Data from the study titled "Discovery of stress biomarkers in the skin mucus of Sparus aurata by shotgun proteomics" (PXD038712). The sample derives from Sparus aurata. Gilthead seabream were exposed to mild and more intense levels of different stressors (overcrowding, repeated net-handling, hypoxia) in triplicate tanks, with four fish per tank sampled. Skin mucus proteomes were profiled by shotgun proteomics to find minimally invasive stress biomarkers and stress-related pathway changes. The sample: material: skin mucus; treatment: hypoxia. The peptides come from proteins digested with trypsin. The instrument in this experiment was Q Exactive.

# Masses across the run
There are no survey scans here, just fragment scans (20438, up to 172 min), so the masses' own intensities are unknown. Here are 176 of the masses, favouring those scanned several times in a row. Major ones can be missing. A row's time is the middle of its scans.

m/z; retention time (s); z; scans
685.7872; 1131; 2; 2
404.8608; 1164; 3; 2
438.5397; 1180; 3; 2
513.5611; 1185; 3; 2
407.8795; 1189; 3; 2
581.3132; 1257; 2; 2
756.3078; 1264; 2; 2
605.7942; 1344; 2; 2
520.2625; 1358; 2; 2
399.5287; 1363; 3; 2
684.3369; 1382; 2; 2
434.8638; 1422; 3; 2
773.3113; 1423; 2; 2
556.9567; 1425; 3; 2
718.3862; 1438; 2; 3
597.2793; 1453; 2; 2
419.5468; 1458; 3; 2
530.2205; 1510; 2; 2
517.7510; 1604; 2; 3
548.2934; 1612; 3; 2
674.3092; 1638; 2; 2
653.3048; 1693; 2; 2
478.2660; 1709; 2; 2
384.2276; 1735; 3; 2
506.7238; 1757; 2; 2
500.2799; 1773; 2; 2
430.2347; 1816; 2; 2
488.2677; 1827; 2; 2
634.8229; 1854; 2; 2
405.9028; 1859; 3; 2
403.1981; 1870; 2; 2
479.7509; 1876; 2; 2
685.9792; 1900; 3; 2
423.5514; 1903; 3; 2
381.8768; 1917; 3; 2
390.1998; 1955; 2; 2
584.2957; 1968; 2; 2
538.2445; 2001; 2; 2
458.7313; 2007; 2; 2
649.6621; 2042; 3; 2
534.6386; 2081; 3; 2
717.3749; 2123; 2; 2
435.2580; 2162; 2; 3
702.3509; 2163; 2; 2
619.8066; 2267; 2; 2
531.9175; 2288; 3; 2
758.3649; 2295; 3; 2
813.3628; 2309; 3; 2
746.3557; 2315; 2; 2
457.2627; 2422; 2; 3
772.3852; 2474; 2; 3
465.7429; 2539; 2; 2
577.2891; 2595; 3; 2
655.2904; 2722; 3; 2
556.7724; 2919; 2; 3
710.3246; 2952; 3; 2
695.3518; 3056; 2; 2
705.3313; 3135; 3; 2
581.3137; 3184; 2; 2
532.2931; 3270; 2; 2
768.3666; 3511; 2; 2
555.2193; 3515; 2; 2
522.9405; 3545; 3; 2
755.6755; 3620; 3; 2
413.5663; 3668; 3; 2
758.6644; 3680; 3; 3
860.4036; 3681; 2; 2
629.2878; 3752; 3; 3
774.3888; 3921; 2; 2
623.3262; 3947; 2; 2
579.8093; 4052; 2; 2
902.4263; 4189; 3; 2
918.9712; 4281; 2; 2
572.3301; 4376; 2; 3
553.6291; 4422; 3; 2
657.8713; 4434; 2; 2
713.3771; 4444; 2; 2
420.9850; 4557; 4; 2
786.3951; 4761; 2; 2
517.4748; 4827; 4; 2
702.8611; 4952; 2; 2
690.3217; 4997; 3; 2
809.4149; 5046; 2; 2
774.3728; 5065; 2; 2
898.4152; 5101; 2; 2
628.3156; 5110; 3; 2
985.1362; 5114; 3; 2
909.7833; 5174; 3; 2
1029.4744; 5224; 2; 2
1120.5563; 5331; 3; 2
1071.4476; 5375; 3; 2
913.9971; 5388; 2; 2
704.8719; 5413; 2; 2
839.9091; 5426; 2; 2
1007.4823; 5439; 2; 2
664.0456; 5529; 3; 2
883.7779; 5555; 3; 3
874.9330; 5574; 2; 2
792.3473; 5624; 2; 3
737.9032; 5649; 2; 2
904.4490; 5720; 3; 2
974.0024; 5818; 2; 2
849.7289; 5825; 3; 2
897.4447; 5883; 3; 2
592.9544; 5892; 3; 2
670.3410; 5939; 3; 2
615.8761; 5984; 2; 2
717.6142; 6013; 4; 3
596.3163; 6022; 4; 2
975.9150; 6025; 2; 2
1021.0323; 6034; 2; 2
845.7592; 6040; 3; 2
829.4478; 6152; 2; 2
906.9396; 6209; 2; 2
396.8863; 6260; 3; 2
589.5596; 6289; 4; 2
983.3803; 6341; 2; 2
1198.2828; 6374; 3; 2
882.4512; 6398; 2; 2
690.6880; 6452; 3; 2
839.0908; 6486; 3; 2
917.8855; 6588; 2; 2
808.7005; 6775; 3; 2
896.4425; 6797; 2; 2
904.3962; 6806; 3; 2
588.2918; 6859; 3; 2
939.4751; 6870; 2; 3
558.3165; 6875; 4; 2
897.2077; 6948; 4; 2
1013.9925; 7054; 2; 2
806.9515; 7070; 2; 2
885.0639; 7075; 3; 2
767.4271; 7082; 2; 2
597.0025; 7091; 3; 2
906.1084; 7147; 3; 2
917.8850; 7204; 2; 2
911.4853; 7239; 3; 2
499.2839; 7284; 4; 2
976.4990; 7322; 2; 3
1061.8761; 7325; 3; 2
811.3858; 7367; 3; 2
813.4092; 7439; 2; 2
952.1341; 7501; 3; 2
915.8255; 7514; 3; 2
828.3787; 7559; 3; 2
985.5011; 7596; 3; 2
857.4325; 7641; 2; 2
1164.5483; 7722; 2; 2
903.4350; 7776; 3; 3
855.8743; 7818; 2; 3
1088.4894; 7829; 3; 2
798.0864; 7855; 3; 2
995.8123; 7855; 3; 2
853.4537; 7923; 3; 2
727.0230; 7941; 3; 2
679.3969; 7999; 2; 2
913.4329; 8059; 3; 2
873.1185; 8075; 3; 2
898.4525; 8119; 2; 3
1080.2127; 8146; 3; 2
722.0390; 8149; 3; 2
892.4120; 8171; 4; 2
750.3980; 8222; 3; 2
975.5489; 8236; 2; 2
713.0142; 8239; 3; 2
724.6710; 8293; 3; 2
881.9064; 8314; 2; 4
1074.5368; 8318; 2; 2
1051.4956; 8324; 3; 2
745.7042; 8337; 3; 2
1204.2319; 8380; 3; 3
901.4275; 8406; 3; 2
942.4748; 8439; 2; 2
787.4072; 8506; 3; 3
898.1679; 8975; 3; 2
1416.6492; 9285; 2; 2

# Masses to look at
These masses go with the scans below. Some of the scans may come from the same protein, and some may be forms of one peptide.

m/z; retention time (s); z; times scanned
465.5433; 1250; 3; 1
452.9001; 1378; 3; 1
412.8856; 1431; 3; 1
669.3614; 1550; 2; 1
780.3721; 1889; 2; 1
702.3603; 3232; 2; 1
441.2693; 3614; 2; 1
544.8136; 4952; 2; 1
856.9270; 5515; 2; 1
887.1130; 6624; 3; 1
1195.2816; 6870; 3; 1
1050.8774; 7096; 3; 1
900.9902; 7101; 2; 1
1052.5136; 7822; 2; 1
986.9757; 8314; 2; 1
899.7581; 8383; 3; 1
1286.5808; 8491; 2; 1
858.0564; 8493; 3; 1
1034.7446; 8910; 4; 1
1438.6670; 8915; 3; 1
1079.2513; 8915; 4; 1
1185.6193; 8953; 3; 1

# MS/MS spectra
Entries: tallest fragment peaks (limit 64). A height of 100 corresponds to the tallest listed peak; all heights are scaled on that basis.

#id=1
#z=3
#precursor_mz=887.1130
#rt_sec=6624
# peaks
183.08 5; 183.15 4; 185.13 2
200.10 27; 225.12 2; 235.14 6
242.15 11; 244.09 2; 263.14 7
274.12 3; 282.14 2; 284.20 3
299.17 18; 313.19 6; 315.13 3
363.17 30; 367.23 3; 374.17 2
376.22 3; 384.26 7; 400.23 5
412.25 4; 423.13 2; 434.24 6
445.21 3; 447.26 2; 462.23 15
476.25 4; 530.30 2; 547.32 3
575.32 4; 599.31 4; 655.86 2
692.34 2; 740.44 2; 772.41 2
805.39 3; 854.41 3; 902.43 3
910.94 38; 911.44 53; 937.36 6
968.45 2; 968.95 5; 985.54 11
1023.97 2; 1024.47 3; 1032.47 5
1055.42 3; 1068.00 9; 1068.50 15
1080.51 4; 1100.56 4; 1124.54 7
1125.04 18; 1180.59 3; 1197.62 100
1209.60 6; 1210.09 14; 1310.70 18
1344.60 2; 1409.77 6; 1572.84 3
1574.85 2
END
Candidates:
- LQGILAQDPNPEFRPESANPFYR (99%)
Fragment matches:
854.41: y7+
1080.51: y9+
692.34: y11++
805.39: y13++
910.94: y15++
968.45: y16++
1032.47: y17++
1068.00: y18++
1124.54: y19++
1209.60: y21++
242.15: b2+
299.17: b3+
412.25: b4+
902.43: y15-NH3++
1023.97: y17-NH3++
225.12: b2-NH3+
282.14: b3-NH3+
384.26: a4+
284.20: internal GIL
313.19: internal LAQ
315.13: internal AQD
374.17: internal PEF
911.44: y15++ 13C
968.95: y16++ 13C
1024.47: y17-NH3++ 13C
1068.50: y18++ 13C
1210.09: y21++ 13C
Looks chimeric with: AQYVLPDGSTLNIGPAR, charge 2, m/z 886.47; its peaks: b2+ 200.10, b3+ 363.17, y4+ 400.23, b4+ 462.23, b5+ 575.32, y7+ 740.44, y10+ 985.54, y11+ 1100.56, y12+ 1197.62, y13+ 1310.70, y14+ 1409.77, y15+ 1572.84

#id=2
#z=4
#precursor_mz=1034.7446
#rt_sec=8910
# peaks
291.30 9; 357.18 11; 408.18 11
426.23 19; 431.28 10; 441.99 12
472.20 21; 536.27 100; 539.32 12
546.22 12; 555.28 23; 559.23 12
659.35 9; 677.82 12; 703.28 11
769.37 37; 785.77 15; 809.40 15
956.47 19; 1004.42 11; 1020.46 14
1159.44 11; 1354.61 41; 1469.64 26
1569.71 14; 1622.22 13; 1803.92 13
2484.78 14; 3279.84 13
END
Candidates:
- DLQDSVNTFGANNPLTNLVPSLQEVDPDDAFSSVPYEK (60%)
Fragment matches:
536.27: y4+
809.40: y7+
956.47: y8+
1354.61: y12+
677.82: y12++
1469.64: y13+
357.18: b3+
472.20: b4+
559.23: b5+
1020.46: b9+
1569.71: b15-NH3+
426.23: internal NPLT
539.32: internal PLTNL
546.22: internal PDDAF
555.28: internal PSLQE

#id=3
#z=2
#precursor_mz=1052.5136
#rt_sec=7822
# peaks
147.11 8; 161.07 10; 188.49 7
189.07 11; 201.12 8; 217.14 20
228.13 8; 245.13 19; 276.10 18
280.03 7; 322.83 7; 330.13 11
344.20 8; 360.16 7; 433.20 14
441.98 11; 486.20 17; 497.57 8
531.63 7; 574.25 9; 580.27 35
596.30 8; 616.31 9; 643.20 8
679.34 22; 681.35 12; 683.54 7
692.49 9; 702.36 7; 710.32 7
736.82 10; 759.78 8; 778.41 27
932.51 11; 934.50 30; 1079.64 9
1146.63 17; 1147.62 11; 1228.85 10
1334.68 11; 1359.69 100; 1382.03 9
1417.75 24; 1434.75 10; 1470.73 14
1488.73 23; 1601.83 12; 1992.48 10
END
Candidates: none found

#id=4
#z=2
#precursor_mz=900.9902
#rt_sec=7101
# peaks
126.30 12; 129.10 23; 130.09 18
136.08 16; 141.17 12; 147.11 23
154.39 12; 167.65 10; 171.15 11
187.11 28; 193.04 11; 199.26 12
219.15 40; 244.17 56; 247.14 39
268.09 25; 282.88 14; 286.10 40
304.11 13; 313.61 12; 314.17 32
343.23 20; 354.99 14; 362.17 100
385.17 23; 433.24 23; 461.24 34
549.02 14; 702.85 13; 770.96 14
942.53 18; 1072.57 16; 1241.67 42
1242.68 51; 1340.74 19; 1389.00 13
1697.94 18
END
Candidates:
- FVDVVGLESEQLAAVPK (99%)
Fragment matches:
147.11: y1+
244.17: y2+
343.23: y3+
942.53: y9+
1241.67: y12+
1340.74: y13+
247.14: b2+
362.17: b3+
461.24: b4+
129.10: y1-H2O+
130.09: y1-NH3+
219.15: a2+
433.24: a4+
314.17: internal VDV
1242.68: y12+ 13C

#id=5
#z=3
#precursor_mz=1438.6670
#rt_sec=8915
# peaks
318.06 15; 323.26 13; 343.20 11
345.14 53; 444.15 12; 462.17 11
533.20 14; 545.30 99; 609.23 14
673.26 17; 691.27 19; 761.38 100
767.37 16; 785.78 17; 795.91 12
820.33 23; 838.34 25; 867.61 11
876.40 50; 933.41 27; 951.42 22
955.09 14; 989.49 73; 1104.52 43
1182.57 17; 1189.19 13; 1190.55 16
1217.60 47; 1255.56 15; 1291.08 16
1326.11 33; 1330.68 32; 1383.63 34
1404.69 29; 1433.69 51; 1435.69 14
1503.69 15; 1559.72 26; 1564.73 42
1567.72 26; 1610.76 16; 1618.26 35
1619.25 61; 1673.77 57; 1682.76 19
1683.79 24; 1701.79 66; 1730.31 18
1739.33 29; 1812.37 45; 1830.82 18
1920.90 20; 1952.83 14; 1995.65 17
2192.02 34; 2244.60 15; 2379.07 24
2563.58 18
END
Candidates:
- TQDMGSAFIQTQQLNAAMADTFLEHMCLLDIDSEPTTAR (99%)
Fragment matches:
545.30: y5+
761.38: y7+
876.40: y8+
989.49: y9+
1104.52: y10+
1217.60: y11+
1330.68: y12+
1433.69: y13+
1564.73: y14+
1701.79: y15+
1830.82: y16+
2192.02: y19+
1326.11: y24++
1503.69: y27++
1567.72: y28++
1618.26: y29++
1812.37: y32++
345.14: b3+
533.20: b5+
691.27: b7+
838.34: b8+
951.42: b9+
1683.79: y15-H2O+
1673.77: y30-NH3++
1730.31: y31-NH3++
673.26: b7-H2O+
820.33: b8-H2O+
933.41: b9-H2O+
343.20: internal IQT

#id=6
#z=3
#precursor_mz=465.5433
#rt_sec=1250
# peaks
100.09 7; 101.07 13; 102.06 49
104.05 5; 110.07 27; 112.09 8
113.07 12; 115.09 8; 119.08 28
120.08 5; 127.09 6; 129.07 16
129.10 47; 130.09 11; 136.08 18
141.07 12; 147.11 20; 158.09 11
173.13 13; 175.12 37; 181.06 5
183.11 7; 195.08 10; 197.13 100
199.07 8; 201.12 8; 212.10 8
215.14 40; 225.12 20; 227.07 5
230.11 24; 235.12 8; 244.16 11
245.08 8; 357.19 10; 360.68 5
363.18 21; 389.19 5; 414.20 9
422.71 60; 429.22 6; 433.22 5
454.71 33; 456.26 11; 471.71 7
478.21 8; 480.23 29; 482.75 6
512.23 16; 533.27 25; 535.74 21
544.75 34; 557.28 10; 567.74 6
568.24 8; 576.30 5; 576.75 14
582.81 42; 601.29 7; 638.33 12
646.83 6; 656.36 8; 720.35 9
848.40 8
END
Candidates:
- ELEDM(+15.99)RQNGMR (90%)
- ELEDMRQNGM(+15.99)R (10%)
Fragment matches for the leading candidate:
175.12: y1+
363.18: y3+
454.71: y7++
512.23: y8++
576.75: y9++
158.09: y1-NH3+
422.71: y7-CH4SO++
480.23: y8-CH4SO++
544.75: y9-CH4SO++
567.74: y9-H2O++
225.12: b2-H2O+
102.06: a1+
215.14: a2+
101.07: Imm-Q
104.05: Imm-M
112.09: Imm-R-NH3

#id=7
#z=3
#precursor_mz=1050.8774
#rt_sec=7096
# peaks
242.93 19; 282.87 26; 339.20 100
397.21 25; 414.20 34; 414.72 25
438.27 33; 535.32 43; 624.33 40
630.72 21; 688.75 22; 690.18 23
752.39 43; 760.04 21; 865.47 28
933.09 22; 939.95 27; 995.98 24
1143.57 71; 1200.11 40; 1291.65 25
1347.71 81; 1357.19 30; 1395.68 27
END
Candidates:
- PIQVGEQLPAVEVQEGEPGNKVAMDQLFK (90%)
Fragment matches:
535.32: y4+
1347.71: y12+
1143.57: y21++
1200.11: y22++
1357.19: y25++
339.20: b3+
438.27: b4+
624.33: b6+
752.39: b7+
865.47: b8+
397.21: internal PAVE
414.20: internal QVGE

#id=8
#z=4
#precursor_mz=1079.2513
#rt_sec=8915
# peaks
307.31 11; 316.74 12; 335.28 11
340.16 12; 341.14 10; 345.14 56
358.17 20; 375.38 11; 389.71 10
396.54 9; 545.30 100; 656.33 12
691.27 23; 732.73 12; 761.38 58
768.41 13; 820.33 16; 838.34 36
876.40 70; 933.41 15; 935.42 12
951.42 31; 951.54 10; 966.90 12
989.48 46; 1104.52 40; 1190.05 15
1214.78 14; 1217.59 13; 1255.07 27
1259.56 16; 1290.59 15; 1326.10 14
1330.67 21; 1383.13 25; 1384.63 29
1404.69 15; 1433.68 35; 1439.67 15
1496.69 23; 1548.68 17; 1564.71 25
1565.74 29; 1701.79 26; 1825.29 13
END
The same neutral mass as scan 5, in a different charge state and at about the same time. The peaks in common include scan 5's y8+, y9+, y10+, y11+, y12+, y13+, y15+ and y24++.
Candidates:
- TQDMGSAFIQTQQLNAAMADTFLEHMCLLDIDSEPTTAR (99%)
Fragment matches:
545.30: y5+
761.38: y7+
876.40: y8+
989.48: y9+
1104.52: y10+
1217.59: y11+
1330.67: y12+
1433.68: y13+
1701.79: y15+
1255.07: y22++
1290.59: y23++
1326.10: y24++
1383.13: y25++
1439.67: y26++
345.14: b3+
691.27: b7+
838.34: b8+
951.42: b9+
656.33: y6-H2O+
820.33: b8-H2O+
933.41: b9-H2O+
340.16: internal QTQ-H2O
358.17: internal QTQ

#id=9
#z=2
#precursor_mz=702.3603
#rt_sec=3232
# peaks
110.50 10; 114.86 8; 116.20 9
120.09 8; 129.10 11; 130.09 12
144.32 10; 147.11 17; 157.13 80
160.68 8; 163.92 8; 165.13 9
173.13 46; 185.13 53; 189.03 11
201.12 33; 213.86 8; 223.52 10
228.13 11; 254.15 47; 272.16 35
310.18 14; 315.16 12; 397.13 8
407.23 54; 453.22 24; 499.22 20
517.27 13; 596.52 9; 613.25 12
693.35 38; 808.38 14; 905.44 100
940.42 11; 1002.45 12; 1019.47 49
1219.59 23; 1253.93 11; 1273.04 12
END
Candidates:
- AISINPDSAQPYK (99%)
Fragment matches:
147.11: y1+
310.18: y2+
407.23: y3+
693.35: y6+
808.38: y7+
905.44: y8+
453.22: y8++
1019.47: y9+
1219.59: y11+
185.13: b2+
272.16: b3+
129.10: y1-H2O+
130.09: y1-NH3+
517.27: y4-H2O+
1002.45: y9-NH3+
254.15: b3-H2O+
157.13: a2+
173.13: internal IS-CO
201.12: internal IS
228.13: internal IN
315.16: internal SIN
499.22: internal PDSAQ

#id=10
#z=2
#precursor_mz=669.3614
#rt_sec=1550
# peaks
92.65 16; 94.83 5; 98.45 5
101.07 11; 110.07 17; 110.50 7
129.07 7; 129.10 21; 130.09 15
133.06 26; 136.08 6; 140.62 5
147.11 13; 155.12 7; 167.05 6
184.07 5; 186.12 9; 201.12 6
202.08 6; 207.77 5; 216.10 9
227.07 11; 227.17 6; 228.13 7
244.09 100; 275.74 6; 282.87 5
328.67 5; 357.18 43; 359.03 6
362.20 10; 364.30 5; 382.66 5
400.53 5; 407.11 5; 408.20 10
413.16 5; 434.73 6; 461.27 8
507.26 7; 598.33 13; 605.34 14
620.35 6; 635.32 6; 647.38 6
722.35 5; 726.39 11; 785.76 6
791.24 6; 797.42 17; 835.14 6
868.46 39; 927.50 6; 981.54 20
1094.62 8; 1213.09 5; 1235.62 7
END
Candidates:
- DQLLAAQHVQSK (99%)
Fragment matches:
147.11: y1+
362.20: y3+
461.27: y4+
598.33: y5+
726.39: y6+
797.42: y7+
868.46: y8+
434.73: y8++
981.54: y9+
1094.62: y10+
244.09: b2+
357.18: b3+
129.10: y1-H2O+
130.09: y1-NH3+
227.07: b2-NH3+
216.10: a2+
227.17: internal LL
228.13: internal VQ
408.20: internal AAQH
101.07: Imm-Q
110.07: Imm-H

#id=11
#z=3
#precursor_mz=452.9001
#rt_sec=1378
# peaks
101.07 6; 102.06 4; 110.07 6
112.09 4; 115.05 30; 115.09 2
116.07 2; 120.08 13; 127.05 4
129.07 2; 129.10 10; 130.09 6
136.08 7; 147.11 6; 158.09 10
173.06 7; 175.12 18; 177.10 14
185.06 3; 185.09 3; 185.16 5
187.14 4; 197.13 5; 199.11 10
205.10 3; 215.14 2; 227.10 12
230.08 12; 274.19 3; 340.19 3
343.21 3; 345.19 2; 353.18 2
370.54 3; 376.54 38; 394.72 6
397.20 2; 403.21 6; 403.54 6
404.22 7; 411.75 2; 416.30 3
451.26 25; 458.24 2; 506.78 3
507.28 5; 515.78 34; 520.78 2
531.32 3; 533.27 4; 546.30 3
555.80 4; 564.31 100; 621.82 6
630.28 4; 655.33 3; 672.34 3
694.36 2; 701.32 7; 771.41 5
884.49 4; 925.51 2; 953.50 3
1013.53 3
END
Candidates:
- GGDPELVRETQR (99%)
Fragment matches:
175.12: y1+
404.22: y3+
533.27: y4+
345.19: y5++
394.72: y6++
451.26: y7++
515.78: y8++
564.31: y9++
376.54: y9+++
621.82: y10++
115.05: b2+
230.08: b3+
158.09: y1-NH3+
672.34: y5-NH3+
771.41: y6-NH3+
884.49: y7-NH3+
1013.53: y8-NH3+
506.78: y8-H2O++
555.80: y9-NH3++
173.06: internal GD
199.11: internal PE-CO
227.10: internal PE
340.19: internal PEL
101.07: Imm-Q
102.06: Imm-E
112.09: Imm-R-NH3

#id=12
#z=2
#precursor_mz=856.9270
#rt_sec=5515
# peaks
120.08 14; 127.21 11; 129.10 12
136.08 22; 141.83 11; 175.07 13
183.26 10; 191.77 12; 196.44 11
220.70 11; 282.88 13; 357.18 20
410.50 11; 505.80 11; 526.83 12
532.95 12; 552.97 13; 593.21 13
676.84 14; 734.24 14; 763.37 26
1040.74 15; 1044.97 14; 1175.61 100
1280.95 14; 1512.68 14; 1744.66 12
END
Candidates:
- SSLSYPTTLPETFNR (60%)
Fragment matches:
763.37: y6+
1175.61: y10+
175.07: b2+
357.18: b4-H2O+
120.08: Imm-F
136.08: Imm-Y

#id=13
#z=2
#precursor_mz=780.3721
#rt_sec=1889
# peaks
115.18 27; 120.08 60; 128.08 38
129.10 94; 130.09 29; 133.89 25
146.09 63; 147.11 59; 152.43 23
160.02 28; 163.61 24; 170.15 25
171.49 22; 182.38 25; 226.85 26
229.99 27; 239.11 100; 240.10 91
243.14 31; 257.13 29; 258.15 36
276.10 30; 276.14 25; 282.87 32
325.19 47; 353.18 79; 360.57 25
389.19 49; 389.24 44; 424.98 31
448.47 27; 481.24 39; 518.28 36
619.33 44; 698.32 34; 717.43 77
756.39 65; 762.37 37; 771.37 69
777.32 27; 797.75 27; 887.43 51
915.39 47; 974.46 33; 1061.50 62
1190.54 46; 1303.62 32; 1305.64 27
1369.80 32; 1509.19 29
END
Candidates:
- QQLESSMHTELEK (99%)
Fragment matches:
147.11: y1+
389.24: y3+
518.28: y4+
619.33: y5+
756.39: y6+
887.43: y7+
974.46: y8+
1061.50: y9+
1190.54: y10+
1303.62: y11+
257.13: b2+
129.10: y1-H2O+
130.09: y1-NH3+
258.15: y2-H2O+
239.11: b2-H2O+
240.10: b2-NH3+
353.18: b3-NH3+
481.24: b4-H2O+
698.32: b12-H2O++
771.37: precursor-H2O++
243.14: internal LE

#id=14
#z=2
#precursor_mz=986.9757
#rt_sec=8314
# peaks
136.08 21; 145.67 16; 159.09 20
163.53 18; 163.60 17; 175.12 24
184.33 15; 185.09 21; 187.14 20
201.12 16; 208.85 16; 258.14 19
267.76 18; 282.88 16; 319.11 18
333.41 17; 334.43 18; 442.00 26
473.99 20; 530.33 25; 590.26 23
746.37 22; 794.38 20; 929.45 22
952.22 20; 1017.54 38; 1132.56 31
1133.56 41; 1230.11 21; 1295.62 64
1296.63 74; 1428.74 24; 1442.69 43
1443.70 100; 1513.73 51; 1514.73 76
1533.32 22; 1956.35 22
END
Candidates:
- SNSGLAFYDWETAELIR isolated at M+1 (85%)
Fragment matches:
175.12: y1+
530.33: y4+
1017.54: y8+
1132.56: y9+
1295.62: y10+
1442.69: y11+
1513.73: y12+
258.14: internal SGL
136.08: Imm-Y
159.09: Imm-W
1133.56: y9+ 13C
1296.63: y10+ 13C
1443.70: y11+ 13C
1514.73: y12+ 13C

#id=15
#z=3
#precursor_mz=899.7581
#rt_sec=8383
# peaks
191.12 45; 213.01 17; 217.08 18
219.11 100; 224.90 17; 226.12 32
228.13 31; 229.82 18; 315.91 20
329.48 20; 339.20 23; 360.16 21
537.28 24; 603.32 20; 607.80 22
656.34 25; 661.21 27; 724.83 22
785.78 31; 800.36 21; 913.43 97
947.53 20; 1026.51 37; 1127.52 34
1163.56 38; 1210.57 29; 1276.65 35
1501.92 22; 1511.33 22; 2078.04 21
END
Candidates:
- AFVQM(+15.99)C(+57.02)ESNPQILHLPEMSFFR (60%)
Fragment matches:
913.43: y7+
1026.51: y8+
1163.56: y9+
1276.65: y10+
219.11: b2+
191.12: a2+
339.20: internal PQI

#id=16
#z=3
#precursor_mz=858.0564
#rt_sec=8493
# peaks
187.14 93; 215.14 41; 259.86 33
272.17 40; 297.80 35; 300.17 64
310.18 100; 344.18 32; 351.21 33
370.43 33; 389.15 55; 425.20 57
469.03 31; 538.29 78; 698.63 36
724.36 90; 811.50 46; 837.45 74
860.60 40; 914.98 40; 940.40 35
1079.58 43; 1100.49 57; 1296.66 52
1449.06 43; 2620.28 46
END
Candidates:
- ITLDDANMENC(+57.02)SEELLWLDYK (90%)
Fragment matches:
310.18: y2+
425.20: y3+
538.29: y4+
724.36: y5+
837.45: y6+
1079.58: y8+
215.14: b2+
187.14: a2+
272.17: internal LW-CO
300.17: internal LW

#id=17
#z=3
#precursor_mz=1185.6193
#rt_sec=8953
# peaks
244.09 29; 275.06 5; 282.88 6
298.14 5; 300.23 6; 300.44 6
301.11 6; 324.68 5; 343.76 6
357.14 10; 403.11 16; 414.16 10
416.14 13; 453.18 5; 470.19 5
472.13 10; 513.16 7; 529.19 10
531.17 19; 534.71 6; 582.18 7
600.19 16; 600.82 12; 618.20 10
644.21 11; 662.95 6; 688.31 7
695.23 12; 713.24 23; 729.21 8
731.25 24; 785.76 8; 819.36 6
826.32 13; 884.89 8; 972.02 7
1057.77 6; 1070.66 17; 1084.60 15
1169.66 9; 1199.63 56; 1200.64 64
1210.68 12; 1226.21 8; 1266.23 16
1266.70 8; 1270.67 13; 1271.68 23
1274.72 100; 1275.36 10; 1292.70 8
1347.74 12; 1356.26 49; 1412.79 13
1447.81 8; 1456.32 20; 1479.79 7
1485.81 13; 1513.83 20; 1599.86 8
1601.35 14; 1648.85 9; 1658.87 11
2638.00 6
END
Candidates:
- (+42.01)-AGADGDDSLYPIAVLIDELRNEDVQLRLNSIK (90%)
Fragment matches:
1070.66: y9+
1084.60: y18++
1169.66: y20++
1226.21: y21++
1274.72: y22++
1356.26: y23++
1412.79: y24++
1456.32: y25++
1513.83: y26++
1599.86: y28++
357.14: b4+
414.16: b5+
529.19: b6+
644.21: b7+
731.25: b8+
1266.23: y22-NH3++
1347.74: y23-NH3++
1447.81: y25-NH3++
1648.85: y29-NH3++
713.24: b8-H2O+
826.32: b9-H2O+
244.09: internal NE
301.11: internal GADG
403.11: internal DGDD
Looks chimeric with: SGDISDLMEAYGSLDNVAMVTLAPELANSQSVVR, charge 3, m/z 1184.91; its peaks: b7+ 688.31, b8+ 819.36, y11+ 1199.63, y12+ 1270.67

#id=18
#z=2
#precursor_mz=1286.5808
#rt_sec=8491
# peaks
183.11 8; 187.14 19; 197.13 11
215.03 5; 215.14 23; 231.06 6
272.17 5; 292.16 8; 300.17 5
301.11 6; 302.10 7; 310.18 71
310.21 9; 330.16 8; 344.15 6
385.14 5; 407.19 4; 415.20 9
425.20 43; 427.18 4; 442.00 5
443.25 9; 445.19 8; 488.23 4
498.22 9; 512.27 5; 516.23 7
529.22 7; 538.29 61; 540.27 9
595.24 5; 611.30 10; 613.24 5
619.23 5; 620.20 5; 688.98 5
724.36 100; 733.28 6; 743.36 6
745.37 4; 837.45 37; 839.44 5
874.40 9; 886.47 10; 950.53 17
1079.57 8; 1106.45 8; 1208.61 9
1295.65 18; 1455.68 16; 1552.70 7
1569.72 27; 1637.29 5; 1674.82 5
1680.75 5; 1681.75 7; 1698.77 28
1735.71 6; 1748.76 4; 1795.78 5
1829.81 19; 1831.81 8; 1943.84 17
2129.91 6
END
The same neutral mass as scan 16, at another charge and at about the same time. The peaks in common include that scan's b2+, y2+, y3+, y4+, y5+, y6+ and y8+.
Candidates:
- ITLDDANMENC(+57.02)SEELLWLDYK (99%)
Fragment matches:
310.18: y2+
425.20: y3+
538.29: y4+
724.36: y5+
837.45: y6+
950.53: y7+
1079.57: y8+
1208.61: y9+
1295.65: y10+
1455.68: y11+
1569.72: y12+
1698.77: y13+
1829.81: y14+
1943.84: y15+
2129.91: y17+
215.14: b2+
443.25: b4+
743.36: b7+
874.40: b8+
1735.71: b15+
292.16: y2-H2O+
407.19: y3-H2O+
1552.70: y12-NH3+
1680.75: y13-H2O+
1681.75: y13-NH3+
197.13: b2-H2O+
310.21: b3-H2O+
540.27: b5-H2O+
611.30: b6-H2O+
187.14: a2+
231.06: internal DD
272.17: internal LW-CO
300.17: internal LW
301.11: internal DAN
302.10: internal DDA
330.16: internal TLD
344.15: internal LDD
415.20: internal WLD
445.19: internal TLDD

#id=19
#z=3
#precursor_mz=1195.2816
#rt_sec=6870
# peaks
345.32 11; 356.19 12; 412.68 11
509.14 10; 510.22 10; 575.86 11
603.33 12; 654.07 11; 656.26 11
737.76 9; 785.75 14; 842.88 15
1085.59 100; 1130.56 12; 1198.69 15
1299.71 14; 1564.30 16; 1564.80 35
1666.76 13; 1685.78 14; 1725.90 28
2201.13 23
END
Candidates: no peptide assigned

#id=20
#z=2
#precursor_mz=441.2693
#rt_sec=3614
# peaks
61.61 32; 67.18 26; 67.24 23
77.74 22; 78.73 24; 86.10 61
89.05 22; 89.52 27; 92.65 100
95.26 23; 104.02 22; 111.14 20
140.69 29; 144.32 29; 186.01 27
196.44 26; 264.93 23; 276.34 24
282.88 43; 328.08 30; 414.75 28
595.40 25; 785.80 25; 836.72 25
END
Candidates: none found

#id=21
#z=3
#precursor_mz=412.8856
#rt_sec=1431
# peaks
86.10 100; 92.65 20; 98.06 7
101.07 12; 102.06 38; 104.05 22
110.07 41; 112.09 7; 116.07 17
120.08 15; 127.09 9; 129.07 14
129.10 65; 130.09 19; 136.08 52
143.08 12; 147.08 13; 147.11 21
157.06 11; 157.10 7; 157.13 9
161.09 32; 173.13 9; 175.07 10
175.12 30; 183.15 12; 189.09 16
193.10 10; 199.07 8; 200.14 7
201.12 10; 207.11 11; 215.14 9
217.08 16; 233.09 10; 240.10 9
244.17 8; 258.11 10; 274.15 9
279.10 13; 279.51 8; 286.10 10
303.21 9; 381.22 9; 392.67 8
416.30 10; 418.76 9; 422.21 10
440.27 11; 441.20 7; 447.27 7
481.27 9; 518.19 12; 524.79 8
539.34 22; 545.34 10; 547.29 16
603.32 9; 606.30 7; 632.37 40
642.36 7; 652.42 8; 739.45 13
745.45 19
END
Candidates:
- TSSSELSELKR (99%)
Fragment matches:
175.12: y1+
303.21: y2+
416.30: y3+
545.34: y4+
632.37: y5+
745.45: y6+
481.27: y8++
524.79: y9++
189.09: b2+
200.14: y3-NH3++
258.11: b3-H2O+
161.09: a2+
86.10: Imm-L/I
102.06: Imm-E
112.09: Imm-R-NH3

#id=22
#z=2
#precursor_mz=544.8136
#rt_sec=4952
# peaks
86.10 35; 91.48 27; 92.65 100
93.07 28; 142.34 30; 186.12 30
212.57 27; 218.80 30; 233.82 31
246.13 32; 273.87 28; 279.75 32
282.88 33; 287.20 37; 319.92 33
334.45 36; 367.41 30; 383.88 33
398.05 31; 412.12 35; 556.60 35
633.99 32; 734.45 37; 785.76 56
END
Candidates: no confident match

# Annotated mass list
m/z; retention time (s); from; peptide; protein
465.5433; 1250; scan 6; ELEDM(+15.99)RQNGMR (site uncertain); ube2l3a
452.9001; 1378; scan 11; GGDPELVRETQR; SARS1
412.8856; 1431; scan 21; TSSSELSELKR; Keratin 99 (A0A671TU92) (or a close relative)
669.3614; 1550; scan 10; DQLLAAQHVQSK; SPTAN1
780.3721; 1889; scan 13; QQLESSMHTELEK; UGP2
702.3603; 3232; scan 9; AISINPDSAQPYK; st13
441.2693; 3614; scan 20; no label; -
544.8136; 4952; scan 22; no label; -
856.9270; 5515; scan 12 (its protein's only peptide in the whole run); SSLSYPTTLPETFNR (uncertain); NELFB, if the peptide is right (rests on one peptide)
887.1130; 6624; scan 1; LQGILAQDPNPEFRPESANPFYR; selenoj
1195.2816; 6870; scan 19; no label; -
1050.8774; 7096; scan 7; PIQVGEQLPAVEVQEGEPGNKVAMDQLFK; PRDX5
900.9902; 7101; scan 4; FVDVVGLESEQLAAVPK; UCHL1
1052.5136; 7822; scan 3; no label; -
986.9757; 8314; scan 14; SNSGLAFYDWETAELIR isolated at M+1; Coatomer subunit beta' (A0A671W6E6)
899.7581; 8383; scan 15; AFVQM(+15.99)C(+57.02)ESNPQILHLPEMSFFR (uncertain); st13, if the peptide is right
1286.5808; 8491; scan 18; ITLDDANMENC(+57.02)SEELLWLDYK; PKM
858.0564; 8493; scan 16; ITLDDANMENC(+57.02)SEELLWLDYK; PKM
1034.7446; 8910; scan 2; DLQDSVNTFGANNPLTNLVPSLQEVDPDDAFSSVPYEK (uncertain); LTA4H, if the peptide is right
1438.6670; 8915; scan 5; TQDMGSAFIQTQQLNAAMADTFLEHMCLLDIDSEPTTAR; PKM
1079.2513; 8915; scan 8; TQDMGSAFIQTQQLNAAMADTFLEHMCLLDIDSEPTTAR; PKM
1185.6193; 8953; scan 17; (+42.01)-AGADGDDSLYPIAVLIDELRNEDVQLRLNSIK; PPP2R1B

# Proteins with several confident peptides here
- Scans 5, 8, 16 and 18: 2 peptides of Pyruvate kinase (PKM, A0A671VT28). These scans cover residues 27-65 and 164-184 of its 553 residues.